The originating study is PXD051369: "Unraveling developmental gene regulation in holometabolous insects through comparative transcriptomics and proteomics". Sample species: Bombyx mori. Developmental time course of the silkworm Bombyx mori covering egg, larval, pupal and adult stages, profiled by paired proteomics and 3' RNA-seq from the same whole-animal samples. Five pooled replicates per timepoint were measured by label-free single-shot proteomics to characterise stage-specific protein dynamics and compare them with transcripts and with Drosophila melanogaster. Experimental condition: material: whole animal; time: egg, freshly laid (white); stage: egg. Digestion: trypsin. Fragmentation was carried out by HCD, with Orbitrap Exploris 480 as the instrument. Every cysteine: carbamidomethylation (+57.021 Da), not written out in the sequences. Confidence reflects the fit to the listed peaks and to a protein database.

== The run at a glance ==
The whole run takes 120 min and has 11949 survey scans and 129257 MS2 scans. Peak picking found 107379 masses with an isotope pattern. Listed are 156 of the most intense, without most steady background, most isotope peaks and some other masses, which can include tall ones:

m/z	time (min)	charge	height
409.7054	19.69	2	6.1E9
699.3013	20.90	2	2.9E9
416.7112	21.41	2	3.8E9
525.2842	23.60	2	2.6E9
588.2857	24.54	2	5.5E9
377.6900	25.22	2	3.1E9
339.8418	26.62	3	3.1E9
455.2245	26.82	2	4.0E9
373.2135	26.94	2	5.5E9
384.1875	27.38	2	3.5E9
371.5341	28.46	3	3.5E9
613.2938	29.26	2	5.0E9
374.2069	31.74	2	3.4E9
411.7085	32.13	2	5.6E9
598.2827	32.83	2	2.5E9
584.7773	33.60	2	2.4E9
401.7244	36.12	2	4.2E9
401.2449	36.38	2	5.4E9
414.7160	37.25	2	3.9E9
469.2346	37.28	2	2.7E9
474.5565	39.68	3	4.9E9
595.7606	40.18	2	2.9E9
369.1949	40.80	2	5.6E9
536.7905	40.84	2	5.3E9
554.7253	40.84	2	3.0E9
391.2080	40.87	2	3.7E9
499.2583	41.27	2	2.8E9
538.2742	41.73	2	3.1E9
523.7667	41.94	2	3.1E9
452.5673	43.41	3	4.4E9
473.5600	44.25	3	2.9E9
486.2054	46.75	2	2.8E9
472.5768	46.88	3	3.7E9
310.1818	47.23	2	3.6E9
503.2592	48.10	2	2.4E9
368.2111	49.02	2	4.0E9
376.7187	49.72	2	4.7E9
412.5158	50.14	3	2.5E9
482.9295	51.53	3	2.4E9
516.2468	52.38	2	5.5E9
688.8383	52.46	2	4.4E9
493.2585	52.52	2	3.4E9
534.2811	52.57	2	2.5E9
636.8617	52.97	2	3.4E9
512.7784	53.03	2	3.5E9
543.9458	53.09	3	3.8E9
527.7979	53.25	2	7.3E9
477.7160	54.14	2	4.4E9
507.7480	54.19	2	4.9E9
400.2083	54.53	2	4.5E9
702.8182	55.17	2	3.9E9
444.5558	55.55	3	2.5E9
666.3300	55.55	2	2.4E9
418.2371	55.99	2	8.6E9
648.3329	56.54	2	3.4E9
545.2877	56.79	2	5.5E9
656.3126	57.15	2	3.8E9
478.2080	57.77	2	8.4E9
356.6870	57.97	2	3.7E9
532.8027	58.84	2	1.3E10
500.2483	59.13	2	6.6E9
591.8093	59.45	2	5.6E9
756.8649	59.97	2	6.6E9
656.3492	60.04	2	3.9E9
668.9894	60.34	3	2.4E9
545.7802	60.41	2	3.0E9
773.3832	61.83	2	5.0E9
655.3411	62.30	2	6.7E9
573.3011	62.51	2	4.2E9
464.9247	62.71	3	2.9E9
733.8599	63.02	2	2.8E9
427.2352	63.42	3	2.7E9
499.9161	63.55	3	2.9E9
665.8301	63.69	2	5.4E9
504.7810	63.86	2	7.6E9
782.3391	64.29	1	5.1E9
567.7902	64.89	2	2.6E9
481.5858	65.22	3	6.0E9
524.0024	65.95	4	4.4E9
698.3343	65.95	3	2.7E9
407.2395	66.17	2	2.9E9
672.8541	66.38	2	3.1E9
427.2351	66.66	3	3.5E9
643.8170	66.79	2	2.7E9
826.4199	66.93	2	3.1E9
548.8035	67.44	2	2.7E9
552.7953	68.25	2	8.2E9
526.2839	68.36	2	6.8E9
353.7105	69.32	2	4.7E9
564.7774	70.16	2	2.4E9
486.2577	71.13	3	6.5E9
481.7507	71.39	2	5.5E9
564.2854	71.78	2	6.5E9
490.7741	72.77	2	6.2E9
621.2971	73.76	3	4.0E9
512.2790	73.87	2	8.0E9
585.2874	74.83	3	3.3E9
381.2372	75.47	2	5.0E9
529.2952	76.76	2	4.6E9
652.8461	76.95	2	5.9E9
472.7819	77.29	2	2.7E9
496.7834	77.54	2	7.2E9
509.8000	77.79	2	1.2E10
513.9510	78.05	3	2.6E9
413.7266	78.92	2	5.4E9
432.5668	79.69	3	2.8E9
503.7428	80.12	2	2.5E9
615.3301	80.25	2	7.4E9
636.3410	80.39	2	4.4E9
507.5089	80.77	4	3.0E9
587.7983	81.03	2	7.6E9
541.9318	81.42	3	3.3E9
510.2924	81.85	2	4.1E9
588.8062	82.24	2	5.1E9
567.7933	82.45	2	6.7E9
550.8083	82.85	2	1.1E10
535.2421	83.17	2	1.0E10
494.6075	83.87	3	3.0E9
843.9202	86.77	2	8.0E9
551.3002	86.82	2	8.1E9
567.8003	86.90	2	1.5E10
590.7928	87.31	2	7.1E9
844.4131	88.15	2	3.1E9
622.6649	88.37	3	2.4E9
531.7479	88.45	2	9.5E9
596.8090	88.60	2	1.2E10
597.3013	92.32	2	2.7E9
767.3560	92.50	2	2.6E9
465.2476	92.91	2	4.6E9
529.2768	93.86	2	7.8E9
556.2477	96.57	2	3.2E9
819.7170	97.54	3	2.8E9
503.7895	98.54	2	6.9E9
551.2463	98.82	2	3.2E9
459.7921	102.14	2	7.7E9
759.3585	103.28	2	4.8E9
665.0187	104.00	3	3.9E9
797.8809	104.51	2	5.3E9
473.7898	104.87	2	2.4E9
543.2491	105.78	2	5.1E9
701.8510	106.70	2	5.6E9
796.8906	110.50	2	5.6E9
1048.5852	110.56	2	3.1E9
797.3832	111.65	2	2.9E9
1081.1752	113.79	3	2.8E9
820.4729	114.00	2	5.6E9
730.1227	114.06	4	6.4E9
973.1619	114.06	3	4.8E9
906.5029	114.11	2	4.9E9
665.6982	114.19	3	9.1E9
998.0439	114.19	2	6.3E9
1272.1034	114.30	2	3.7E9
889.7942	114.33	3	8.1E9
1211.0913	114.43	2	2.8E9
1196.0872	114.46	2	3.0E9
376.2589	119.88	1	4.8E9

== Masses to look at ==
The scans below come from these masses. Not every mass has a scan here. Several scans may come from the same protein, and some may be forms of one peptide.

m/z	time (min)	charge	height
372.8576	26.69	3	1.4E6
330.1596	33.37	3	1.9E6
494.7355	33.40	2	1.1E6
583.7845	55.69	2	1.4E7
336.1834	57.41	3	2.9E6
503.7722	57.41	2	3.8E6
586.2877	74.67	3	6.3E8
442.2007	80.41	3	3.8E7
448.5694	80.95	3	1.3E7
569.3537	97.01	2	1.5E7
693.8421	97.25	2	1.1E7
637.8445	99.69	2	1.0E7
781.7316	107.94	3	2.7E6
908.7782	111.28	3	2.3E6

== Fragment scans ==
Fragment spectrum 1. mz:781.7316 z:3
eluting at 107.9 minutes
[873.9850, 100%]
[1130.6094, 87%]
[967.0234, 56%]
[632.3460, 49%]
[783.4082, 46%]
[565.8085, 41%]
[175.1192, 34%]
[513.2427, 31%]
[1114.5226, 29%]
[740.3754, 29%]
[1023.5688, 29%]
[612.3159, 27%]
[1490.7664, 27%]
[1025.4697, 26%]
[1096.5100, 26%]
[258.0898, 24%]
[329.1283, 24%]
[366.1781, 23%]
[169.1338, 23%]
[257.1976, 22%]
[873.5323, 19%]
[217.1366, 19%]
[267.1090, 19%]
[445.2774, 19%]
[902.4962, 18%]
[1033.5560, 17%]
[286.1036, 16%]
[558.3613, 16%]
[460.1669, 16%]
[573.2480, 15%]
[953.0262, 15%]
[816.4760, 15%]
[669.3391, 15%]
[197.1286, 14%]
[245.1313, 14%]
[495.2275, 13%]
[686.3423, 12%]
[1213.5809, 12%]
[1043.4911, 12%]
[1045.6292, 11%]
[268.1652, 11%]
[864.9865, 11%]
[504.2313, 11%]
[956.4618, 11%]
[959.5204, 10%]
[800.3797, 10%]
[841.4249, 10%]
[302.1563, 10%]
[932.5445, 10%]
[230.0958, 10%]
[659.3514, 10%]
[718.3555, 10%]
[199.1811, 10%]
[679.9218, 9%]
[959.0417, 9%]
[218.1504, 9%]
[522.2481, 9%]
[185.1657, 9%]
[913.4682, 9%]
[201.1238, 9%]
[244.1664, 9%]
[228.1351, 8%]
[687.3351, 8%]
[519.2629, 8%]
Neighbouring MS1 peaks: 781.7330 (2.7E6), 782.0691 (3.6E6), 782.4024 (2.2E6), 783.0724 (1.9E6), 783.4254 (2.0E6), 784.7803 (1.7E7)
Possible identities:
1. EHVFVGATDSAVPCAMLLNLAK (0.99)
From: Glutaminyl-peptide cyclotransferase (A0A8R2GA92)
Fragment annotation:
[873.9850, 100%] ?
[1130.6094, 87%] y10+
[967.0234, 56%] ?
[632.3460, 49%] ?
[783.4082, 46%] ?
[565.8085, 41%] y10++
[175.1192, 34%] ?
[513.2427, 31%] b4+
[1114.5226, 29%] b11+
[740.3754, 29%] b7+
[1023.5688, 29%] ?
[612.3159, 27%] b5+
[1490.7664, 27%] ?
[1025.4697, 26%] b10-H2O+
[1096.5100, 26%] b11-H2O+
[258.0898, 24%] ?
[329.1283, 24%] internal PCA
[366.1781, 23%] b3+
[169.1338, 23%] ?
[257.1976, 22%] ?
[873.5323, 19%] y8+
[217.1366, 19%] ?
[267.1090, 19%] b2+
[445.2774, 19%] y4+
[902.4962, 18%] ?
[1033.5560, 17%] y9+
[286.1036, 16%] ?
[558.3613, 16%] y5+
[460.1669, 16%] internal PCAM
[573.2480, 15%] ?
[953.0262, 15%] ?
[816.4760, 15%] ?
[669.3391, 15%] b6+
[197.1286, 14%] ?
[245.1313, 14%] ?
[495.2275, 13%] ?
[686.3423, 12%] internal PCAMLL
[1213.5809, 12%] b12+
[1043.4911, 12%] b10+
[1045.6292, 11%] ?
[268.1652, 11%] internal AVP
[864.9865, 11%] ?
[504.2313, 11%] ?
[956.4618, 11%] b9+
[959.5204, 10%] ?
[800.3797, 10%] ?
[841.4249, 10%] b8+
[302.1563, 10%] ?
[932.5445, 10%] ?
[230.0958, 10%] ?
[659.3514, 10%] ?
[718.3555, 10%] ?
[199.1811, 10%] ?
[679.9218, 9%] ?
[959.0417, 9%] ?
[218.1504, 9%] y2+
[522.2481, 9%] b10++
[185.1657, 9%] ?
[913.4682, 9%] ?
[201.1238, 9%] y2-NH3+
[244.1664, 9%] ?
[228.1351, 8%] internal VGA
[687.3351, 8%] ?
[519.2629, 8%] ?

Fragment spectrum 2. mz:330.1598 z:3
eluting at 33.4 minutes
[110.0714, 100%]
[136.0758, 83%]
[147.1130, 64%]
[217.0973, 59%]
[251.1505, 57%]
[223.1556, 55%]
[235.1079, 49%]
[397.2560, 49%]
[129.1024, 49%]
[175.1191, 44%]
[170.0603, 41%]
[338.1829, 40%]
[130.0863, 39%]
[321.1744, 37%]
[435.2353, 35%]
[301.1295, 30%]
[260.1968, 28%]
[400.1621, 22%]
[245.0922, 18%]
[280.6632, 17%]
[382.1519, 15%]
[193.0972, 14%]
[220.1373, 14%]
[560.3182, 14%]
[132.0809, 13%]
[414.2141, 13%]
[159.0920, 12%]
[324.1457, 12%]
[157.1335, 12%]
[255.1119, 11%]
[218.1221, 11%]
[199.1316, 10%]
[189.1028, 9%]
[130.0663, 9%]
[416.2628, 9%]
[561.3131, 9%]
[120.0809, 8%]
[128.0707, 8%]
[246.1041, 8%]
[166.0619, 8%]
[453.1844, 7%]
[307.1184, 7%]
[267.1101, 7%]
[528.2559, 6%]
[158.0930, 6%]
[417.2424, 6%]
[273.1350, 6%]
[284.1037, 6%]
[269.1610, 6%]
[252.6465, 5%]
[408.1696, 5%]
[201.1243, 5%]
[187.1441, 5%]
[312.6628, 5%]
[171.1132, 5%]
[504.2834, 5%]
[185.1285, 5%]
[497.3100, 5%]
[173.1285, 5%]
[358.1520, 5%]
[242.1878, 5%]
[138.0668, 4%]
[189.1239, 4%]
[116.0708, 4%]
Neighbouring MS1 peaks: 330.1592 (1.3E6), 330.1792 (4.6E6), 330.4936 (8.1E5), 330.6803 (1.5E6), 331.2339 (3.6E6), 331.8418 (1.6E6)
Possible identities:
1. WHETPYR (0.85)
From: Glutaminyl-peptide cyclotransferase (A0A8R2GA92)
Fragment annotation:
[110.0714, 100%] imm. H
[136.0758, 83%] imm. Y
[147.1130, 64%] ?
[217.0973, 59%] ?
[251.1505, 57%] ?
[223.1556, 55%] ?
[235.1079, 49%] ?
[397.2560, 49%] ?
[129.1024, 49%] ?
[175.1191, 44%] y1+
[170.0603, 41%] ?
[338.1829, 40%] y2+
[130.0863, 39%] ?
[321.1744, 37%] ?
[435.2353, 35%] y3+
[301.1295, 30%] ?
[260.1968, 28%] ?
[400.1621, 22%] ?
[245.0922, 18%] ?
[280.6632, 17%] ?
[382.1519, 15%] ?
[193.0972, 14%] ?
[220.1373, 14%] ?
[560.3182, 14%] ?
[132.0809, 13%] ?
[414.2141, 13%] ?
[159.0920, 12%] imm. W
[324.1457, 12%] b2+
[157.1335, 12%] ?
[255.1119, 11%] ?
[218.1221, 11%] y3++
[199.1316, 10%] ?
[189.1028, 9%] ?
[130.0663, 9%] ?
[416.2628, 9%] ?
[561.3131, 9%] ?
[120.0809, 8%] ?
[128.0707, 8%] ?
[246.1041, 8%] ?
[166.0619, 8%] ?
[453.1844, 7%] b3+
[307.1184, 7%] ?
[267.1101, 7%] ?
[528.2559, 6%] ?
[158.0930, 6%] y1-NH3+
[417.2424, 6%] ?
[273.1350, 6%] ?
[284.1037, 6%] ?
[269.1610, 6%] ?
[252.6465, 5%] ?
[408.1696, 5%] ?
[201.1243, 5%] ?
[187.1441, 5%] ?
[312.6628, 5%] ?
[171.1132, 5%] ?
[504.2834, 5%] ?
[185.1285, 5%] ?
[497.3100, 5%] ?
[173.1285, 5%] ?
[358.1520, 5%] ?
[242.1878, 5%] ?
[138.0668, 4%] ?
[189.1239, 4%] ?
[116.0708, 4%] ?

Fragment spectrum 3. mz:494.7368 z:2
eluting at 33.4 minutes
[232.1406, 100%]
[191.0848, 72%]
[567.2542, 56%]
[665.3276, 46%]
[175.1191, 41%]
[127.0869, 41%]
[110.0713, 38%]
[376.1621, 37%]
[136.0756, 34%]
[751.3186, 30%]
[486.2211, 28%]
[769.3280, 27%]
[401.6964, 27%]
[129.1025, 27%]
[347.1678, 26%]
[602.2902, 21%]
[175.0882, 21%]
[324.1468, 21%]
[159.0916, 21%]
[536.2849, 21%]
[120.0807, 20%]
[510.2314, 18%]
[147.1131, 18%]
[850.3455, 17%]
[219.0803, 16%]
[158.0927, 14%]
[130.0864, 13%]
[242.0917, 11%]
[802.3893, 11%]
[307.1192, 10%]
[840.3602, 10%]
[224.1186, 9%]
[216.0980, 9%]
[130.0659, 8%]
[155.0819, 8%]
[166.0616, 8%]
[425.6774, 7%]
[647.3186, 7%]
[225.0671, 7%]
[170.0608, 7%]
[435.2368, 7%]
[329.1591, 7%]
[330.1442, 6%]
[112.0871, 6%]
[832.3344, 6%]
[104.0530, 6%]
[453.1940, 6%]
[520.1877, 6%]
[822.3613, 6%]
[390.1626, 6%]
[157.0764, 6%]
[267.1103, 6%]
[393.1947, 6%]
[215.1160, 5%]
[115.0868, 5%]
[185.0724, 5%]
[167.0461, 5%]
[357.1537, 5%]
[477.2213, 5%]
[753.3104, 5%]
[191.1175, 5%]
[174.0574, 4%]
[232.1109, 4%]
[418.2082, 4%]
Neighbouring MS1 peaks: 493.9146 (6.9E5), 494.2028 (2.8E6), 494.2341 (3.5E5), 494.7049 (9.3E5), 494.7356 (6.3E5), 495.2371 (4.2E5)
The same neutral mass as scan 2, in a different charge state and at about the same time. Recurring here: that scan's b2+, b3+, y1+ and y3+.
Possible identities:
1. WHETPYR (0.99)
From: Glutaminyl-peptide cyclotransferase (A0A8R2GA92)
Fragment annotation:
[232.1406, 100%] ?
[191.0848, 72%] ?
[567.2542, 56%] ?
[665.3276, 46%] y5+
[175.1191, 41%] y1+
[127.0869, 41%] ?
[110.0713, 38%] imm. H
[376.1621, 37%] ?
[136.0756, 34%] imm. Y
[751.3186, 30%] ?
[486.2211, 28%] prec-NH3++
[769.3280, 27%] ?
[401.6964, 27%] y6++
[129.1025, 27%] ?
[347.1678, 26%] ?
[602.2902, 21%] ?
[175.0882, 21%] ?
[324.1468, 21%] b2+
[159.0916, 21%] imm. W
[536.2849, 21%] y4+
[120.0807, 20%] ?
[510.2314, 18%] ?
[147.1131, 18%] ?
[850.3455, 17%] ?
[219.0803, 16%] ?
[158.0927, 14%] y1-NH3+
[130.0864, 13%] ?
[242.0917, 11%] ?
[802.3893, 11%] y6+
[307.1192, 10%] ?
[840.3602, 10%] ?
[224.1186, 9%] ?
[216.0980, 9%] ?
[130.0659, 8%] ?
[155.0819, 8%] ?
[166.0616, 8%] ?
[425.6774, 7%] ?
[647.3186, 7%] y5-H2O+
[225.0671, 7%] ?
[170.0608, 7%] ?
[435.2368, 7%] y3+
[329.1591, 7%] ?
[330.1442, 6%] ?
[112.0871, 6%] imm. R-NH3
[832.3344, 6%] ?
[104.0530, 6%] ?
[453.1940, 6%] b3+
[520.1877, 6%] ?
[822.3613, 6%] ?
[390.1626, 6%] ?
[157.0764, 6%] ?
[267.1103, 6%] ?
[393.1947, 6%] ?
[215.1160, 5%] ?
[115.0868, 5%] ?
[185.0724, 5%] ?
[167.0461, 5%] ?
[357.1537, 5%] ?
[477.2213, 5%] ?
[753.3104, 5%] ?
[191.1175, 5%] ?
[174.0574, 4%] ?
[232.1109, 4%] ?
[418.2082, 4%] y3-NH3+

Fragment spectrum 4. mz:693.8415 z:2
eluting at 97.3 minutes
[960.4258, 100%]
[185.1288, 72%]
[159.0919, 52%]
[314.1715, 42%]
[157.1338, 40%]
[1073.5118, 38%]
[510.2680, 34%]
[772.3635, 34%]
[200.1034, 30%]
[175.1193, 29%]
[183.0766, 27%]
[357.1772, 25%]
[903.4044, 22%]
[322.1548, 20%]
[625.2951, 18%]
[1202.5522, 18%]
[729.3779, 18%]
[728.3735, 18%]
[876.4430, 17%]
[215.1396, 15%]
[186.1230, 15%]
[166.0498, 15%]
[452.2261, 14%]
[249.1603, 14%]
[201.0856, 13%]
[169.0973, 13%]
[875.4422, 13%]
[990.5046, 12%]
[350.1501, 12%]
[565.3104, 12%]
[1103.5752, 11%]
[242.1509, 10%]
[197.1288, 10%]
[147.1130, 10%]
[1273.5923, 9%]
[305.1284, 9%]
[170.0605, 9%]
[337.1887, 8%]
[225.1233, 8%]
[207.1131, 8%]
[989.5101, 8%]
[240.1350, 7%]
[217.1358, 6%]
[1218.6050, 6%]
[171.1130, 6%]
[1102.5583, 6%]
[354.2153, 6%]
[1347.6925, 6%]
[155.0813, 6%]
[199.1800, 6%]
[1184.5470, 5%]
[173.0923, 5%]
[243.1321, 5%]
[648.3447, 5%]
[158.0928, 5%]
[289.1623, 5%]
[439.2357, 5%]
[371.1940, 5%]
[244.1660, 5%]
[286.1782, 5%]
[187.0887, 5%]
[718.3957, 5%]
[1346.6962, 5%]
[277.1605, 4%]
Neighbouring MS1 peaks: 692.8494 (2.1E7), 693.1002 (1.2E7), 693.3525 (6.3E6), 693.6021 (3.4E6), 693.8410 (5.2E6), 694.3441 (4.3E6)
Possible identities:
1. LAELGMFDAYTR (0.99)
From: Glutaminyl-peptide cyclotransferase (A0A8R2GA92)
Fragment annotation:
[960.4258, 100%] y8+
[185.1288, 72%] b2+
[159.0919, 52%] ?
[314.1715, 42%] b3+
[157.1338, 40%] a2+
[1073.5118, 38%] y9+
[510.2680, 34%] y4+
[772.3635, 34%] y6+
[200.1034, 30%] ?
[175.1193, 29%] y1+
[183.0766, 27%] internal AE-H2O
[357.1772, 25%] ?
[903.4044, 22%] y7+
[322.1548, 20%] ?
[625.2951, 18%] y5+
[1202.5522, 18%] y10+
[729.3779, 18%] ?
[728.3735, 18%] ?
[876.4430, 17%] ?
[215.1396, 15%] internal EL-CO
[186.1230, 15%] ?
[166.0498, 15%] ?
[452.2261, 14%] ?
[249.1603, 14%] ?
[201.0856, 13%] internal AE
[169.0973, 13%] ?
[875.4422, 13%] ?
[990.5046, 12%] ?
[350.1501, 12%] ?
[565.3104, 12%] ?
[1103.5752, 11%] ?
[242.1509, 10%] ?
[197.1288, 10%] ?
[147.1130, 10%] ?
[1273.5923, 9%] y11+
[305.1284, 9%] ?
[170.0605, 9%] ?
[337.1887, 8%] ?
[225.1233, 8%] internal EL-H2O
[207.1131, 8%] ?
[989.5101, 8%] ?
[240.1350, 7%] ?
[217.1358, 6%] ?
[1218.6050, 6%] ?
[171.1130, 6%] internal LG
[1102.5583, 6%] ?
[354.2153, 6%] ?
[1347.6925, 6%] ?
[155.0813, 6%] ?
[199.1800, 6%] ?
[1184.5470, 5%] y10-H2O+
[173.0923, 5%] internal AE-CO
[243.1321, 5%] internal EL
[648.3447, 5%] ?
[158.0928, 5%] y1-NH3+
[289.1623, 5%] ?
[439.2357, 5%] ?
[371.1940, 5%] internal AELG
[244.1660, 5%] ?
[286.1782, 5%] a3+
[187.0887, 5%] ?
[718.3957, 5%] ?
[1346.6962, 5%] ?
[277.1605, 4%] ?

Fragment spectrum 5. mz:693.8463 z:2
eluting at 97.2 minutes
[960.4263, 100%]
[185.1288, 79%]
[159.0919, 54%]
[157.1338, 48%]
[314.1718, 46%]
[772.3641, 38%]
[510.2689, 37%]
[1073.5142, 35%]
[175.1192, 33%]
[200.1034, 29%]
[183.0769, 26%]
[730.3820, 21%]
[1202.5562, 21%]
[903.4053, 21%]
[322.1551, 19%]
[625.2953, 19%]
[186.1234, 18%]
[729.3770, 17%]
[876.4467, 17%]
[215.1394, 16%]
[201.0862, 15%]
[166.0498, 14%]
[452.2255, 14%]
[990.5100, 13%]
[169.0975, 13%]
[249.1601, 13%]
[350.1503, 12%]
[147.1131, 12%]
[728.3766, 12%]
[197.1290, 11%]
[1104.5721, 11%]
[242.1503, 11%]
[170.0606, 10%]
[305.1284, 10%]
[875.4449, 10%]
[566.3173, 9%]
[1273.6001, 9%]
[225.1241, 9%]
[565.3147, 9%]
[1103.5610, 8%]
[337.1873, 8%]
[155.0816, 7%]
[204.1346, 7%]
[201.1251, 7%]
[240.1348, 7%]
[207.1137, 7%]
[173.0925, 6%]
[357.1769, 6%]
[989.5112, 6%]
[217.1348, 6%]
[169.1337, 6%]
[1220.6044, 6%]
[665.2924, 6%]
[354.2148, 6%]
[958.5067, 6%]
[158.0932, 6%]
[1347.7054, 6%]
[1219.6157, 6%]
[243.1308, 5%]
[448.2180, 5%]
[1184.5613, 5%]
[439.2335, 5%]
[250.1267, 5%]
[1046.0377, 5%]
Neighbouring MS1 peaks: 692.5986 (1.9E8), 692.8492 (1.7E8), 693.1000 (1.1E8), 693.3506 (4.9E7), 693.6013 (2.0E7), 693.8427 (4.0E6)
The same precursor as scan 4 and at about the same time. Recurring here: scan 4's y4+, y5+, y6+, y7+, y8+, y9+, y10+ and y11+.
Possible identities:
1. LAELGMFDAYTR (0.90)
From: Glutaminyl-peptide cyclotransferase (A0A8R2GA92)
Fragment annotation:
[960.4263, 100%] y8+
[185.1288, 79%] b2+
[159.0919, 54%] ?
[157.1338, 48%] a2+
[314.1718, 46%] b3+
[772.3641, 38%] y6+
[510.2689, 37%] y4+
[1073.5142, 35%] y9+
[175.1192, 33%] y1+
[200.1034, 29%] ?
[183.0769, 26%] internal AE-H2O
[730.3820, 21%] ?
[1202.5562, 21%] y10+
[903.4053, 21%] y7+
[322.1551, 19%] ?
[625.2953, 19%] y5+
[186.1234, 18%] ?
[729.3770, 17%] ?
[876.4467, 17%] ?
[215.1394, 16%] ?
[201.0862, 15%] internal AE
[166.0498, 14%] ?
[452.2255, 14%] ?
[990.5100, 13%] ?
[169.0975, 13%] ?
[249.1601, 13%] ?
[350.1503, 12%] ?
[147.1131, 12%] ?
[728.3766, 12%] ?
[197.1290, 11%] ?
[1104.5721, 11%] ?
[242.1503, 11%] ?
[170.0606, 10%] ?
[305.1284, 10%] ?
[875.4449, 10%] ?
[566.3173, 9%] ?
[1273.6001, 9%] y11+
[225.1241, 9%] ?
[565.3147, 9%] ?
[1103.5610, 8%] ?
[337.1873, 8%] ?
[155.0816, 7%] ?
[204.1346, 7%] ?
[201.1251, 7%] ?
[240.1348, 7%] ?
[207.1137, 7%] ?
[173.0925, 6%] internal AE-CO
[357.1769, 6%] ?
[989.5112, 6%] ?
[217.1348, 6%] ?
[169.1337, 6%] ?
[1220.6044, 6%] ?
[665.2924, 6%] ?
[354.2148, 6%] ?
[958.5067, 6%] ?
[158.0932, 6%] y1-NH3+
[1347.7054, 6%] ?
[1219.6157, 6%] ?
[243.1308, 5%] ?
[448.2180, 5%] ?
[1184.5613, 5%] ?
[439.2335, 5%] y3+
[250.1267, 5%] ?
[1046.0377, 5%] ?

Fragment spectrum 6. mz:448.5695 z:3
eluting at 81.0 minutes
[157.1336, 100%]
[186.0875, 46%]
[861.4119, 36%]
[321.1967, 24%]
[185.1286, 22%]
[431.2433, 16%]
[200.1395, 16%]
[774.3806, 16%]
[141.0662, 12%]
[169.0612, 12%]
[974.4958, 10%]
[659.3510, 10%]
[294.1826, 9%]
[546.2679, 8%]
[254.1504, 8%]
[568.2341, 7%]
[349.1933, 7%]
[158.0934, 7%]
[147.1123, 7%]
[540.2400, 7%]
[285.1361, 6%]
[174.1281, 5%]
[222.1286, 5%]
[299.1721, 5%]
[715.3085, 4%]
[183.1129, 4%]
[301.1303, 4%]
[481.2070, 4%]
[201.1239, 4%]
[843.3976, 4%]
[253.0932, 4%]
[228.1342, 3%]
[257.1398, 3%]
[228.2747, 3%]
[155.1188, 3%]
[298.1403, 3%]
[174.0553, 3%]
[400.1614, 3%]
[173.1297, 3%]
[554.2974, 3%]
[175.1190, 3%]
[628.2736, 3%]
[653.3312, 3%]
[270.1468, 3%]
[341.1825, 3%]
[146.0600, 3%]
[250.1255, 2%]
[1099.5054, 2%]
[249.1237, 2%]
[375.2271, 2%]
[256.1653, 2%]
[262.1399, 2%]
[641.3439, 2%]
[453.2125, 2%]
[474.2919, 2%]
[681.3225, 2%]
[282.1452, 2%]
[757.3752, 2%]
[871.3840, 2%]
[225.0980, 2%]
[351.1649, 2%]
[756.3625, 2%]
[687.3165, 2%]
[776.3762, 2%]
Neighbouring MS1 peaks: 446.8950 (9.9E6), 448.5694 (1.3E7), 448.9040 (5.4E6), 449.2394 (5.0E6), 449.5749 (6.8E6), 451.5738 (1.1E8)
Possible identities:
1. AIANLSDLDHFK (0.99)
From: Glutaminyl-peptide cyclotransferase (A0A8R2GA92)
Fragment annotation:
[157.1336, 100%] a2+
[186.0875, 46%] internal AN
[861.4119, 36%] y7+
[321.1967, 24%] ?
[185.1286, 22%] b2+
[431.2433, 16%] y3+
[200.1395, 16%] internal NL-CO
[774.3806, 16%] y6+
[141.0662, 12%] ?
[169.0612, 12%] ?
[974.4958, 10%] y8+
[659.3510, 10%] y5+
[294.1826, 9%] y2+
[546.2679, 8%] y4+
[254.1504, 8%] ?
[568.2341, 7%] ?
[349.1933, 7%] ?
[158.0934, 7%] internal AN-CO
[147.1123, 7%] y1+
[540.2400, 7%] ?
[285.1361, 6%] internal HF
[174.1281, 5%] ?
[222.1286, 5%] ?
[299.1721, 5%] internal IAN
[715.3085, 4%] ?
[183.1129, 4%] internal LS-H2O
[301.1303, 4%] ?
[481.2070, 4%] internal DLDH
[201.1239, 4%] internal LS
[843.3976, 4%] y7-H2O+
[253.0932, 4%] internal DH
[228.1342, 3%] internal NL
[257.1398, 3%] internal HF-CO
[228.2747, 3%] ?
[155.1188, 3%] ?
[298.1403, 3%] ?
[174.0553, 3%] ?
[400.1614, 3%] internal DHF
[173.1297, 3%] internal LS-CO
[554.2974, 3%] ?
[175.1190, 3%] ?
[628.2736, 3%] ?
[653.3312, 3%] ?
[270.1468, 3%] ?
[341.1825, 3%] ?
[146.0600, 3%] ?
[250.1255, 2%] ?
[1099.5054, 2%] ?
[249.1237, 2%] ?
[375.2271, 2%] ?
[256.1653, 2%] b3+
[262.1399, 2%] ?
[641.3439, 2%] y5-H2O+
[453.2125, 2%] ?
[474.2919, 2%] ?
[681.3225, 2%] ?
[282.1452, 2%] ?
[757.3752, 2%] ?
[871.3840, 2%] ?
[225.0980, 2%] internal DH-CO
[351.1649, 2%] ?
[756.3625, 2%] y6-H2O+
[687.3165, 2%] ?
[776.3762, 2%] ?

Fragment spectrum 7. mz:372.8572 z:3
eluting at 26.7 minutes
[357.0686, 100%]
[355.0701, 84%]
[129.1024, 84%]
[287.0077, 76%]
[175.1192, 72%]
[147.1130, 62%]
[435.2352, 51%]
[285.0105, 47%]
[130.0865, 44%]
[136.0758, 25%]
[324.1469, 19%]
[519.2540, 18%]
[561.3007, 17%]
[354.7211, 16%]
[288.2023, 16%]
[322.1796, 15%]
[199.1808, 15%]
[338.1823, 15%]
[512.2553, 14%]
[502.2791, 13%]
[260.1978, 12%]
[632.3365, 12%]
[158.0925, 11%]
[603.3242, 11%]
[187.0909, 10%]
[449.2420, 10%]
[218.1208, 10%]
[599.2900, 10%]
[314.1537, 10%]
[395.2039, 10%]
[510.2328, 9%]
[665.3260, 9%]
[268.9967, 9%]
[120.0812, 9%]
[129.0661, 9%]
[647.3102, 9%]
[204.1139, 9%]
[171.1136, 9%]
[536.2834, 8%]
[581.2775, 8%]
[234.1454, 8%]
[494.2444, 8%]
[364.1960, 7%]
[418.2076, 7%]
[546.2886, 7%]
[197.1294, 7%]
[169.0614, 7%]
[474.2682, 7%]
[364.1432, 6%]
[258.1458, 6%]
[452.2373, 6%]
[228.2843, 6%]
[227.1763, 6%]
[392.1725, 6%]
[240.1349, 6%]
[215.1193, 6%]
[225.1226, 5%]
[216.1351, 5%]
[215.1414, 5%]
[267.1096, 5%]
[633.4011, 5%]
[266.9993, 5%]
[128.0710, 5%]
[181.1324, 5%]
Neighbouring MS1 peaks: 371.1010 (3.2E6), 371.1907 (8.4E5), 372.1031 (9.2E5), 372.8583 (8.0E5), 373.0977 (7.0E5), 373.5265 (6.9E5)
Compared with scan 3, the neutral mass is about 128.09 Da heavier. Shared peaks include that scan's y1+, y3+, y4+ and y5+. Moved by the same mass: scan 3's b2+ to 452.2373 (b3+ here), b3+ to 581.2775 (b4+ here).
Possible identities:
1. KWHETPYR (0.99)
From: Glutaminyl-peptide cyclotransferase (A0A8R2GA92)
Fragment annotation:
[357.0686, 100%] ?
[355.0701, 84%] ?
[129.1024, 84%] ?
[287.0077, 76%] ?
[175.1192, 72%] y1+
[147.1130, 62%] ?
[435.2352, 51%] y3+
[285.0105, 47%] ?
[130.0865, 44%] ?
[136.0758, 25%] imm. Y
[324.1469, 19%] ?
[519.2540, 18%] y4-NH3+
[561.3007, 17%] ?
[354.7211, 16%] ?
[288.2023, 16%] ?
[322.1796, 15%] ?
[199.1808, 15%] ?
[338.1823, 15%] y2+
[512.2553, 14%] ?
[502.2791, 13%] ?
[260.1978, 12%] ?
[632.3365, 12%] ?
[158.0925, 11%] b2++
[603.3242, 11%] ?
[187.0909, 10%] ?
[449.2420, 10%] ?
[218.1208, 10%] y3++
[599.2900, 10%] ?
[314.1537, 10%] ?
[395.2039, 10%] ?
[510.2328, 9%] ?
[665.3260, 9%] y5+
[268.9967, 9%] ?
[120.0812, 9%] ?
[129.0661, 9%] ?
[647.3102, 9%] y5-H2O+
[204.1139, 9%] ?
[171.1136, 9%] ?
[536.2834, 8%] y4+
[581.2775, 8%] b4+
[234.1454, 8%] ?
[494.2444, 8%] ?
[364.1960, 7%] ?
[418.2076, 7%] y3-NH3+
[546.2886, 7%] ?
[197.1294, 7%] ?
[169.0614, 7%] ?
[474.2682, 7%] ?
[364.1432, 6%] ?
[258.1458, 6%] ?
[452.2373, 6%] b3+
[228.2843, 6%] ?
[227.1763, 6%] ?
[392.1725, 6%] ?
[240.1349, 6%] ?
[215.1193, 6%] ?
[225.1226, 5%] ?
[216.1351, 5%] ?
[215.1414, 5%] ?
[267.1096, 5%] ?
[633.4011, 5%] ?
[266.9993, 5%] ?
[128.0710, 5%] ?
[181.1324, 5%] ?

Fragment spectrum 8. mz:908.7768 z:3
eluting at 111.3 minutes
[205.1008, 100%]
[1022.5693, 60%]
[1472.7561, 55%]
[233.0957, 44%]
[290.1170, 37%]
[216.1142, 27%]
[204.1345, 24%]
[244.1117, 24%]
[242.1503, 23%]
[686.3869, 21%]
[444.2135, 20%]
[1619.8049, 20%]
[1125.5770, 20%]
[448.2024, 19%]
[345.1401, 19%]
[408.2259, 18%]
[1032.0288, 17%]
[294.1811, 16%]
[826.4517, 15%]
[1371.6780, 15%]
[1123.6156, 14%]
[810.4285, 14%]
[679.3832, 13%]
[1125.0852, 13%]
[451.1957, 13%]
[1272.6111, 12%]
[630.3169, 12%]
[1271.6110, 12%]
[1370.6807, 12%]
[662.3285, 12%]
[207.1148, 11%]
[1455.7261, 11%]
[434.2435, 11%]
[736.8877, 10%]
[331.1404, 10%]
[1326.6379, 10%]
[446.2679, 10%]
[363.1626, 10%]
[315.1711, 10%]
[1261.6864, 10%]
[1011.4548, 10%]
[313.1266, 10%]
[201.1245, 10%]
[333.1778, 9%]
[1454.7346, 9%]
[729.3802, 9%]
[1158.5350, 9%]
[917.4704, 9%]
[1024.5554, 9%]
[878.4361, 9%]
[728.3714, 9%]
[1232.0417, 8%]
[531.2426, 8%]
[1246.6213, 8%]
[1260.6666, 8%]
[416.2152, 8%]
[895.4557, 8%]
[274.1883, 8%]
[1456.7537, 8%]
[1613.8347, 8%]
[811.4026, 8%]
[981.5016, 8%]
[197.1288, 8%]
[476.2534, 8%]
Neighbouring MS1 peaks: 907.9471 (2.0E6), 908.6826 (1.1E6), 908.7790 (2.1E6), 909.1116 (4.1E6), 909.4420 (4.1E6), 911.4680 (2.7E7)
Possible identities:
1. TMGWSVTENVFPDHTPVFGTLNFK (0.99)
From: Glutaminyl-peptide cyclotransferase (A0A8R2GA92)
Fragment annotation:
[205.1008, 100%] a2+
[1022.5693, 60%] y9+
[1472.7561, 55%] y13+
[233.0957, 44%] b2+
[290.1170, 37%] b3+
[216.1142, 27%] ?
[204.1345, 24%] ?
[244.1117, 24%] ?
[242.1503, 23%] ?
[686.3869, 21%] ?
[444.2135, 20%] internal VTEN
[1619.8049, 20%] y14+
[1125.5770, 20%] y20++ iso1
[448.2024, 19%] ?
[345.1401, 19%] internal TEN
[408.2259, 18%] y3+
[1032.0288, 17%] y18++
[294.1811, 16%] y2+
[826.4517, 15%] y7+
[1371.6780, 15%] ?
[1123.6156, 14%] y10+
[810.4285, 14%] y14++
[679.3832, 13%] y6+
[1125.0852, 13%] y20++
[451.1957, 13%] internal PDHT
[1272.6111, 12%] ?
[630.3169, 12%] ?
[1271.6110, 12%] ?
[1370.6807, 12%] ?
[662.3285, 12%] ?
[207.1148, 11%] ?
[1455.7261, 11%] y13-NH3+
[434.2435, 11%] ?
[736.8877, 10%] y13++
[331.1404, 10%] internal GWS
[1326.6379, 10%] ?
[446.2679, 10%] ?
[363.1626, 10%] ?
[315.1711, 10%] ?
[1261.6864, 10%] ?
[1011.4548, 10%] ?
[313.1266, 10%] ?
[201.1245, 10%] internal VT
[333.1778, 9%] ?
[1454.7346, 9%] y13-H2O+
[729.3802, 9%] ?
[1158.5350, 9%] ?
[917.4704, 9%] ?
[1024.5554, 9%] ?
[878.4361, 9%] ?
[728.3714, 9%] y13-NH3++
[1232.0417, 8%] ?
[531.2426, 8%] ?
[1246.6213, 8%] y22++
[1260.6666, 8%] y11+
[416.2152, 8%] ?
[895.4557, 8%] ?
[274.1883, 8%] ?
[1456.7537, 8%] ?
[1613.8347, 8%] ?
[811.4026, 8%] ?
[981.5016, 8%] y17++
[197.1288, 8%] internal PV
[476.2534, 8%] internal TLNF

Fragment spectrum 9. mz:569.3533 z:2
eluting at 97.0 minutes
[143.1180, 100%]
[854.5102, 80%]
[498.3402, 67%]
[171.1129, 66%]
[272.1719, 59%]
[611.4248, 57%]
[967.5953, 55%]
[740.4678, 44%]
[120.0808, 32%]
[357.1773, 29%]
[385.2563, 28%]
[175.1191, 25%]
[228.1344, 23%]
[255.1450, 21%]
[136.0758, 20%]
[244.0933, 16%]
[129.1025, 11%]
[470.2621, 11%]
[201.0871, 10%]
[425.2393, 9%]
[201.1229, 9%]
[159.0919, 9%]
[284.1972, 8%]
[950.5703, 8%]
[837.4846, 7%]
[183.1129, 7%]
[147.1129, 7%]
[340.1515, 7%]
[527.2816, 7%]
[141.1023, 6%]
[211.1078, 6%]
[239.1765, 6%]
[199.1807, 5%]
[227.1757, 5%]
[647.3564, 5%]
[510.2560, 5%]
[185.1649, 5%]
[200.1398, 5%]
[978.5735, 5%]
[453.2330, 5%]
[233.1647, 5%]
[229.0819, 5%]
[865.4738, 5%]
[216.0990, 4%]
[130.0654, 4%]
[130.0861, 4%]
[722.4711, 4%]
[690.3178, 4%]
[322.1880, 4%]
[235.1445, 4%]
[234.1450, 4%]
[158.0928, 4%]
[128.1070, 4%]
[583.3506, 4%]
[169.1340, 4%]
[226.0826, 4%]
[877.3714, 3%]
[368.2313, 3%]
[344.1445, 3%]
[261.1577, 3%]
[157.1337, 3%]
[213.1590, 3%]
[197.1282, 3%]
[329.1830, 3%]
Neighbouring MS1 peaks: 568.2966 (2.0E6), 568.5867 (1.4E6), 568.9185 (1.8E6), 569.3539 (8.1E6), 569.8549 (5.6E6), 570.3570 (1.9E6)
Possible identities:
1. AVLNEILIPR (0.99)
From: Glutaminyl-peptide cyclotransferase (A0A8R2GA92)
Fragment annotation:
[143.1180, 100%] a2+
[854.5102, 80%] y7+
[498.3402, 67%] y4+
[171.1129, 66%] b2+
[272.1719, 59%] y2+
[611.4248, 57%] y5+
[967.5953, 55%] y8+
[740.4678, 44%] y6+
[120.0808, 32%] ?
[357.1773, 29%] internal LNE
[385.2563, 28%] y3+
[175.1191, 25%] y1+
[228.1344, 23%] internal LN
[255.1450, 21%] y2-NH3+
[136.0758, 20%] ?
[244.0933, 16%] internal NE
[129.1025, 11%] ?
[470.2621, 11%] internal LNEI
[201.0871, 10%] ?
[425.2393, 9%] ?
[201.1229, 9%] ?
[159.0919, 9%] ?
[284.1972, 8%] b3+
[950.5703, 8%] y8-NH3+
[837.4846, 7%] y7-NH3+
[183.1129, 7%] ?
[147.1129, 7%] ?
[340.1515, 7%] ?
[527.2816, 7%] b5+
[141.1023, 6%] ?
[211.1078, 6%] ?
[239.1765, 6%] ?
[199.1807, 5%] internal IL-CO
[227.1757, 5%] internal IL
[647.3564, 5%] ?
[510.2560, 5%] b5-NH3+
[185.1649, 5%] internal VL-CO
[200.1398, 5%] internal LN-CO
[978.5735, 5%] ?
[453.2330, 5%] ?
[233.1647, 5%] ?
[229.0819, 5%] ?
[865.4738, 5%] ?
[216.0990, 4%] internal NE-CO
[130.0654, 4%] ?
[130.0861, 4%] ?
[722.4711, 4%] ?
[690.3178, 4%] ?
[322.1880, 4%] ?
[235.1445, 4%] ?
[234.1450, 4%] ?
[158.0928, 4%] y1-NH3+
[128.1070, 4%] ?
[583.3506, 4%] ?
[169.1340, 4%] ?
[226.0826, 4%] internal NE-H2O
[877.3714, 3%] ?
[368.2313, 3%] y3-NH3+
[344.1445, 3%] ?
[261.1577, 3%] ?
[157.1337, 3%] ?
[213.1590, 3%] internal VL
[197.1282, 3%] ?
[329.1830, 3%] ?

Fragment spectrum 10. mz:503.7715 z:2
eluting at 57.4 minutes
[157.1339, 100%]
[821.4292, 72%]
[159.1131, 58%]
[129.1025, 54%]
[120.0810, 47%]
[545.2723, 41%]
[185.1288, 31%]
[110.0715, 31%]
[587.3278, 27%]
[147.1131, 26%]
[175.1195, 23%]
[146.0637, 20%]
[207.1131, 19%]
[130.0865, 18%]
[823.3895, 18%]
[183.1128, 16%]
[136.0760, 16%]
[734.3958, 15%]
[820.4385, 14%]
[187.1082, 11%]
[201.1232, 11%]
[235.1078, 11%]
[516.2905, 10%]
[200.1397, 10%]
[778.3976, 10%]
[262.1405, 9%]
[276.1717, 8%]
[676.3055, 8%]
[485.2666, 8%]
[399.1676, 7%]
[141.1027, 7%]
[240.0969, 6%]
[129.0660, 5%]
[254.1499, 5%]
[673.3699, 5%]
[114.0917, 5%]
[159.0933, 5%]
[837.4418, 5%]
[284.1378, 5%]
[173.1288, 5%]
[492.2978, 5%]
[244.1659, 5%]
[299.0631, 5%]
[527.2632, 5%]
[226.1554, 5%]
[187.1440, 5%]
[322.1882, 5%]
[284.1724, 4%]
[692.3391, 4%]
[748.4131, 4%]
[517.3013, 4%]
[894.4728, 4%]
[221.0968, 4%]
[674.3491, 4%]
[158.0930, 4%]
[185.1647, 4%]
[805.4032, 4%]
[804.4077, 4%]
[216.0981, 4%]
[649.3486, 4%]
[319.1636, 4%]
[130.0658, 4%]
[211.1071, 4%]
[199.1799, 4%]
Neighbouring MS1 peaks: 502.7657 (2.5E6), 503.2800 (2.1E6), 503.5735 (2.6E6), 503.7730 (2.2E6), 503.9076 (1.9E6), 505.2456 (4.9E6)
Possible identities:
1. SVFKPWDK (0.95)
From: Thioredoxin family Trp26 (692914, Q2F5U9)
Fragment annotation:
[157.1339, 100%] ?
[821.4292, 72%] ?
[159.1131, 58%] a2+
[129.1025, 54%] y1-H2O+
[120.0810, 47%] imm. F
[545.2723, 41%] y4+
[185.1288, 31%] ?
[110.0715, 31%] ?
[587.3278, 27%] ?
[147.1131, 26%] y1+
[175.1195, 23%] ?
[146.0637, 20%] ?
[207.1131, 19%] ?
[130.0865, 18%] y1-NH3+
[823.3895, 18%] ?
[183.1128, 16%] ?
[136.0760, 16%] ?
[734.3958, 15%] ?
[820.4385, 14%] y6+
[187.1082, 11%] b2+
[201.1232, 11%] ?
[235.1078, 11%] ?
[516.2905, 10%] ?
[200.1397, 10%] ?
[778.3976, 10%] ?
[262.1405, 9%] y2+
[276.1717, 8%] ?
[676.3055, 8%] ?
[485.2666, 8%] ?
[399.1676, 7%] internal PWD
[141.1027, 7%] ?
[240.0969, 6%] ?
[129.0660, 5%] ?
[254.1499, 5%] ?
[673.3699, 5%] y5+
[114.0917, 5%] ?
[159.0933, 5%] imm. W
[837.4418, 5%] ?
[284.1378, 5%] ?
[173.1288, 5%] ?
[492.2978, 5%] ?
[244.1659, 5%] ?
[299.0631, 5%] ?
[527.2632, 5%] y4-H2O+
[226.1554, 5%] ?
[187.1440, 5%] ?
[322.1882, 5%] ?
[284.1724, 4%] ?
[692.3391, 4%] ?
[748.4131, 4%] ?
[517.3013, 4%] ?
[894.4728, 4%] ?
[221.0968, 4%] ?
[674.3491, 4%] ?
[158.0930, 4%] ?
[185.1647, 4%] ?
[805.4032, 4%] ?
[804.4077, 4%] ?
[216.0981, 4%] ?
[649.3486, 4%] ?
[319.1636, 4%] ?
[130.0658, 4%] ?
[211.1071, 4%] ?
[199.1799, 4%] ?

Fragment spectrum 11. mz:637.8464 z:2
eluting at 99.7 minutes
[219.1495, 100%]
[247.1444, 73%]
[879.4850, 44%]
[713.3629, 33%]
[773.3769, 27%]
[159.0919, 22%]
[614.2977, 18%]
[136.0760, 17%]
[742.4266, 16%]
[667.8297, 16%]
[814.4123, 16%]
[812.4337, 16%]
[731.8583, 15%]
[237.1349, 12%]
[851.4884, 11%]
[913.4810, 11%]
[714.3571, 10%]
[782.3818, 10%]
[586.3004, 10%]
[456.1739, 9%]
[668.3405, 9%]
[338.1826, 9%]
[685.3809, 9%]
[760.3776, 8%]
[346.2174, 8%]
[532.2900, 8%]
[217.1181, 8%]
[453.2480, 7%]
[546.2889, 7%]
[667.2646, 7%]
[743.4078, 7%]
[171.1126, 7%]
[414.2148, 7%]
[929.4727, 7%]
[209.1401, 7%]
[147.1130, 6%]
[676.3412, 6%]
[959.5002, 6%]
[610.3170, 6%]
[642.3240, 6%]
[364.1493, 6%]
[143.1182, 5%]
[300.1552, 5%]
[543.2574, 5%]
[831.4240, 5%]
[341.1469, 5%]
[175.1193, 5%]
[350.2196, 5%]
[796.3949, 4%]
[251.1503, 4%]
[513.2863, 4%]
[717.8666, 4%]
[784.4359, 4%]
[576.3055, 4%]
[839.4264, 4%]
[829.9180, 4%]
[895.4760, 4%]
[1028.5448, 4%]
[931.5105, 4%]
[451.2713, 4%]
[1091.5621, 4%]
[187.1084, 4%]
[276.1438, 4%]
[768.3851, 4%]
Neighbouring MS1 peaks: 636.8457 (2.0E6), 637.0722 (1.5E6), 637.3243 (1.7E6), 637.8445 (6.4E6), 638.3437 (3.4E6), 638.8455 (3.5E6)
Possible identities:
1. VFVAEYLHVTP (0.90)
From: Glutaminyl-peptide cyclotransferase (A0A8R2GA92)
Fragment annotation:
[219.1495, 100%] a2+
[247.1444, 73%] b2+
[879.4850, 44%] ?
[713.3629, 33%] ?
[773.3769, 27%] ?
[159.0919, 22%] ?
[614.2977, 18%] ?
[136.0760, 17%] imm. Y
[742.4266, 16%] ?
[667.8297, 16%] ?
[814.4123, 16%] ?
[812.4337, 16%] ?
[731.8583, 15%] ?
[237.1349, 12%] ?
[851.4884, 11%] ?
[913.4810, 11%] ?
[714.3571, 10%] ?
[782.3818, 10%] ?
[586.3004, 10%] ?
[456.1739, 9%] ?
[668.3405, 9%] ?
[338.1826, 9%] internal HVT
[685.3809, 9%] ?
[760.3776, 8%] ?
[346.2174, 8%] b3+
[532.2900, 8%] ?
[217.1181, 8%] y2+
[453.2480, 7%] y4+
[546.2889, 7%] b5+
[667.2646, 7%] ?
[743.4078, 7%] ?
[171.1126, 7%] ?
[414.2148, 7%] internal YLH
[929.4727, 7%] y8+
[209.1401, 7%] ?
[147.1130, 6%] ?
[676.3412, 6%] ?
[959.5002, 6%] b8+
[610.3170, 6%] ?
[642.3240, 6%] ?
[364.1493, 6%] internal AEY
[143.1182, 5%] ?
[300.1552, 5%] internal VAE
[543.2574, 5%] internal EYLH
[831.4240, 5%] ?
[341.1469, 5%] ?
[175.1193, 5%] ?
[350.2196, 5%] internal LHV
[796.3949, 4%] ?
[251.1503, 4%] ?
[513.2863, 4%] internal YLHV
[717.8666, 4%] ?
[784.4359, 4%] ?
[576.3055, 4%] ?
[839.4264, 4%] ?
[829.9180, 4%] ?
[895.4760, 4%] ?
[1028.5448, 4%] y9+
[931.5105, 4%] a8+
[451.2713, 4%] ?
[1091.5621, 4%] ?
[187.1084, 4%] ?
[276.1438, 4%] ?
[768.3851, 4%] ?

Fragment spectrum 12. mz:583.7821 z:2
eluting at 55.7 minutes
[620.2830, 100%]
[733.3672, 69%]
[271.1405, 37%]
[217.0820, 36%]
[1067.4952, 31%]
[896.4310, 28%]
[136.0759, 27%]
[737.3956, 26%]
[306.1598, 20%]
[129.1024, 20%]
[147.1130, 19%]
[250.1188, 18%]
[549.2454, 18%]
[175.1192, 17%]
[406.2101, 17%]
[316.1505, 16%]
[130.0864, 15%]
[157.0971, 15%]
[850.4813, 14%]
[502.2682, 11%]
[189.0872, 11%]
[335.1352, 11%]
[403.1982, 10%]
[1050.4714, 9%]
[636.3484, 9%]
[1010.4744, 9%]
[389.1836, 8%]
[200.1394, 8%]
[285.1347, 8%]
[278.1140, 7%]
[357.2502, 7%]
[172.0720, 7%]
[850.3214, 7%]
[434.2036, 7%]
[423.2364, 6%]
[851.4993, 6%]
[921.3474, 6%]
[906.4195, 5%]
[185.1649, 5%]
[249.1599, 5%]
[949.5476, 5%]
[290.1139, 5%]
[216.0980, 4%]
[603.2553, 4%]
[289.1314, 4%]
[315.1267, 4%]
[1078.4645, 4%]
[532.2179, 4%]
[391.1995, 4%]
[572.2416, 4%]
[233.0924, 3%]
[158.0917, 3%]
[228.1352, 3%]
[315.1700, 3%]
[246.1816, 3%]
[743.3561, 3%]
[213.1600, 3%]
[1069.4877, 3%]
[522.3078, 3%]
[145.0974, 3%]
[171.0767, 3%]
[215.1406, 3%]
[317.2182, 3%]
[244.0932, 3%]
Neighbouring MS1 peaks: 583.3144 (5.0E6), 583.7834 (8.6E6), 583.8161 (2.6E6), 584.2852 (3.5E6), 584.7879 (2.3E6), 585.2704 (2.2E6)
Possible identities:
1. VGNYIANEMR (0.90)
From: Glutaminyl-peptide cyclotransferase (A0A8R2GA92)
Fragment annotation:
[620.2830, 100%] y5+
[733.3672, 69%] y6+
[271.1405, 37%] b3+
[217.0820, 36%] ?
[1067.4952, 31%] y9+
[896.4310, 28%] y7+
[136.0759, 27%] imm. Y
[737.3956, 26%] ?
[306.1598, 20%] y2+
[129.1024, 20%] a2+
[147.1130, 19%] ?
[250.1188, 18%] internal NY-CO
[549.2454, 18%] y4+
[175.1192, 17%] y1+
[406.2101, 17%] a4+
[316.1505, 16%] ?
[130.0864, 15%] ?
[157.0971, 15%] b2+
[850.4813, 14%] ?
[502.2682, 11%] ?
[189.0872, 11%] ?
[335.1352, 11%] internal GNY
[403.1982, 10%] ?
[1050.4714, 9%] y9-NH3+
[636.3484, 9%] ?
[1010.4744, 9%] y8+
[389.1836, 8%] ?
[200.1394, 8%] ?
[285.1347, 8%] ?
[278.1140, 7%] internal NY
[357.2502, 7%] ?
[172.0720, 7%] internal GN
[850.3214, 7%] ?
[434.2036, 7%] b4+
[423.2364, 6%] ?
[851.4993, 6%] ?
[921.3474, 6%] ?
[906.4195, 5%] ?
[185.1649, 5%] ?
[249.1599, 5%] ?
[949.5476, 5%] ?
[290.1139, 5%] ?
[216.0980, 4%] internal NE-CO
[603.2553, 4%] y5-NH3+
[289.1314, 4%] y2-NH3+
[315.1267, 4%] ?
[1078.4645, 4%] ?
[532.2179, 4%] y4-NH3+
[391.1995, 4%] internal NYI
[572.2416, 4%] ?
[233.0924, 3%] ?
[158.0917, 3%] y1-NH3+
[228.1352, 3%] ?
[315.1700, 3%] ?
[246.1816, 3%] ?
[743.3561, 3%] ?
[213.1600, 3%] ?
[1069.4877, 3%] ?
[522.3078, 3%] ?
[145.0974, 3%] ?
[171.0767, 3%] ?
[215.1406, 3%] ?
[317.2182, 3%] ?
[244.0932, 3%] internal NE

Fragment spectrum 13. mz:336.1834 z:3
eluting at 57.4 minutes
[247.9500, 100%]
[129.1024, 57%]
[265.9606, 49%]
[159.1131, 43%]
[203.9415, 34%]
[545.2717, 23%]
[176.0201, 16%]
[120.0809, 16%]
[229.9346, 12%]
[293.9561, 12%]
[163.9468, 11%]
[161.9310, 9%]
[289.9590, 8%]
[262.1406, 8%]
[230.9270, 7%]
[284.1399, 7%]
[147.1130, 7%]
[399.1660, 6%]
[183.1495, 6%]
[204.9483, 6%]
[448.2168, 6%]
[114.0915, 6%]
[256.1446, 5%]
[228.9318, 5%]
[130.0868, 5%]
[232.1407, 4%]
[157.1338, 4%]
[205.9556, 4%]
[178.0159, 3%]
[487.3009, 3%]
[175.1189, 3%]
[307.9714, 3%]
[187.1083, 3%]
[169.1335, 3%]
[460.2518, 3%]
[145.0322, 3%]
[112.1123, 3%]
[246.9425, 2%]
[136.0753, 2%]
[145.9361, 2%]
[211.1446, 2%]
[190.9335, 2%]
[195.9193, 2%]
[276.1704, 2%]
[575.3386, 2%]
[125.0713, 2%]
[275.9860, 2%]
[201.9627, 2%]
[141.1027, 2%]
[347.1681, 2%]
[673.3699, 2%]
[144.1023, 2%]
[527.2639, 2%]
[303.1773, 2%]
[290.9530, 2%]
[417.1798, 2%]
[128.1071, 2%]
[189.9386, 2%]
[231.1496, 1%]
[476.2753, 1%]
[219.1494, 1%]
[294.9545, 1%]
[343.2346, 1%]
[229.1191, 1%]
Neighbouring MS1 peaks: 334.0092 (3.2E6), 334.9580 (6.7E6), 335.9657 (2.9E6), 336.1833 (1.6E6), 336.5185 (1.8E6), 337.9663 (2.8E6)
Same neutral mass as scan 10, in a different charge state and at about the same time. Recurring here: that scan's b2+, y1+, y2+, y4+ and y5+.
Possible identities:
1. SVFKPWDK (0.99)
From: Thioredoxin family Trp26 (692914, Q2F5U9)
Fragment annotation:
[247.9500, 100%] ?
[129.1024, 57%] y1-H2O+
[265.9606, 49%] ?
[159.1131, 43%] a2+
[203.9415, 34%] ?
[545.2717, 23%] y4+
[176.0201, 16%] ?
[120.0809, 16%] imm. F
[229.9346, 12%] ?
[293.9561, 12%] ?
[163.9468, 11%] ?
[161.9310, 9%] ?
[289.9590, 8%] ?
[262.1406, 8%] y2+
[230.9270, 7%] ?
[284.1399, 7%] ?
[147.1130, 7%] y1+
[399.1660, 6%] internal PWD
[183.1495, 6%] ?
[204.9483, 6%] ?
[448.2168, 6%] y3+
[114.0915, 6%] ?
[256.1446, 5%] ?
[228.9318, 5%] ?
[130.0868, 5%] y1-NH3+
[232.1407, 4%] ?
[157.1338, 4%] ?
[205.9556, 4%] ?
[178.0159, 3%] ?
[487.3009, 3%] ?
[175.1189, 3%] ?
[307.9714, 3%] ?
[187.1083, 3%] b2+
[169.1335, 3%] ?
[460.2518, 3%] y7++
[145.0322, 3%] ?
[112.1123, 3%] ?
[246.9425, 2%] ?
[136.0753, 2%] ?
[145.9361, 2%] ?
[211.1446, 2%] ?
[190.9335, 2%] ?
[195.9193, 2%] ?
[276.1704, 2%] ?
[575.3386, 2%] ?
[125.0713, 2%] ?
[275.9860, 2%] ?
[201.9627, 2%] ?
[141.1027, 2%] ?
[347.1681, 2%] ?
[673.3699, 2%] y5+
[144.1023, 2%] ?
[527.2639, 2%] y4-H2O+
[303.1773, 2%] ?
[290.9530, 2%] ?
[417.1798, 2%] ?
[128.1071, 2%] ?
[189.9386, 2%] ?
[231.1496, 1%] ?
[476.2753, 1%] ?
[219.1494, 1%] ?
[294.9545, 1%] ?
[343.2346, 1%] ?
[229.1191, 1%] ?

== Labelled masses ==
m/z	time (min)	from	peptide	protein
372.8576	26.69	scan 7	KWHETPYR	Glutaminyl-peptide cyclotransferase (A0A8R2GA92)
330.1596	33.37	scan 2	WHETPYR	Glutaminyl-peptide cyclotransferase (A0A8R2GA92)
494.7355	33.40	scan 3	WHETPYR	Glutaminyl-peptide cyclotransferase (A0A8R2GA92)
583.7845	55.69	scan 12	VGNYIANEMR	Glutaminyl-peptide cyclotransferase (A0A8R2GA92)
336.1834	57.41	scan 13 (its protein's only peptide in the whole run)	SVFKPWDK	Thioredoxin family Trp26 (Q2F5U9) (rests on one peptide)
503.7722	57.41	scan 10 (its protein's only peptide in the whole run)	SVFKPWDK	Thioredoxin family Trp26 (Q2F5U9) (rests on one peptide)
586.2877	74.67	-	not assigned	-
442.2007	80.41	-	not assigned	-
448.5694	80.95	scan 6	AIANLSDLDHFK	Glutaminyl-peptide cyclotransferase (A0A8R2GA92)
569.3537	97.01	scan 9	AVLNEILIPR	Glutaminyl-peptide cyclotransferase (A0A8R2GA92)
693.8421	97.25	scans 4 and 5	LAELGMFDAYTR	Glutaminyl-peptide cyclotransferase (A0A8R2GA92)
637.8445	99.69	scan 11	VFVAEYLHVTP	Glutaminyl-peptide cyclotransferase (A0A8R2GA92)
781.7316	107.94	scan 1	EHVFVGATDSAVPCAMLLNLAK	Glutaminyl-peptide cyclotransferase (A0A8R2GA92)
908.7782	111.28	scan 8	TMGWSVTENVFPDHTPVFGTLNFK	Glutaminyl-peptide cyclotransferase (A0A8R2GA92)

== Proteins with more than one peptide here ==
- Scans 1, 2, 3, 4, 5, 6, 7, 8, 9, 11 and 12: 9 peptides of Glutaminyl-peptide cyclotransferase (A0A8R2GA92). These scans cover residues 44-65, 75-108, 135-156, 201-208, 254-265 and 332-342 of its 342 residues.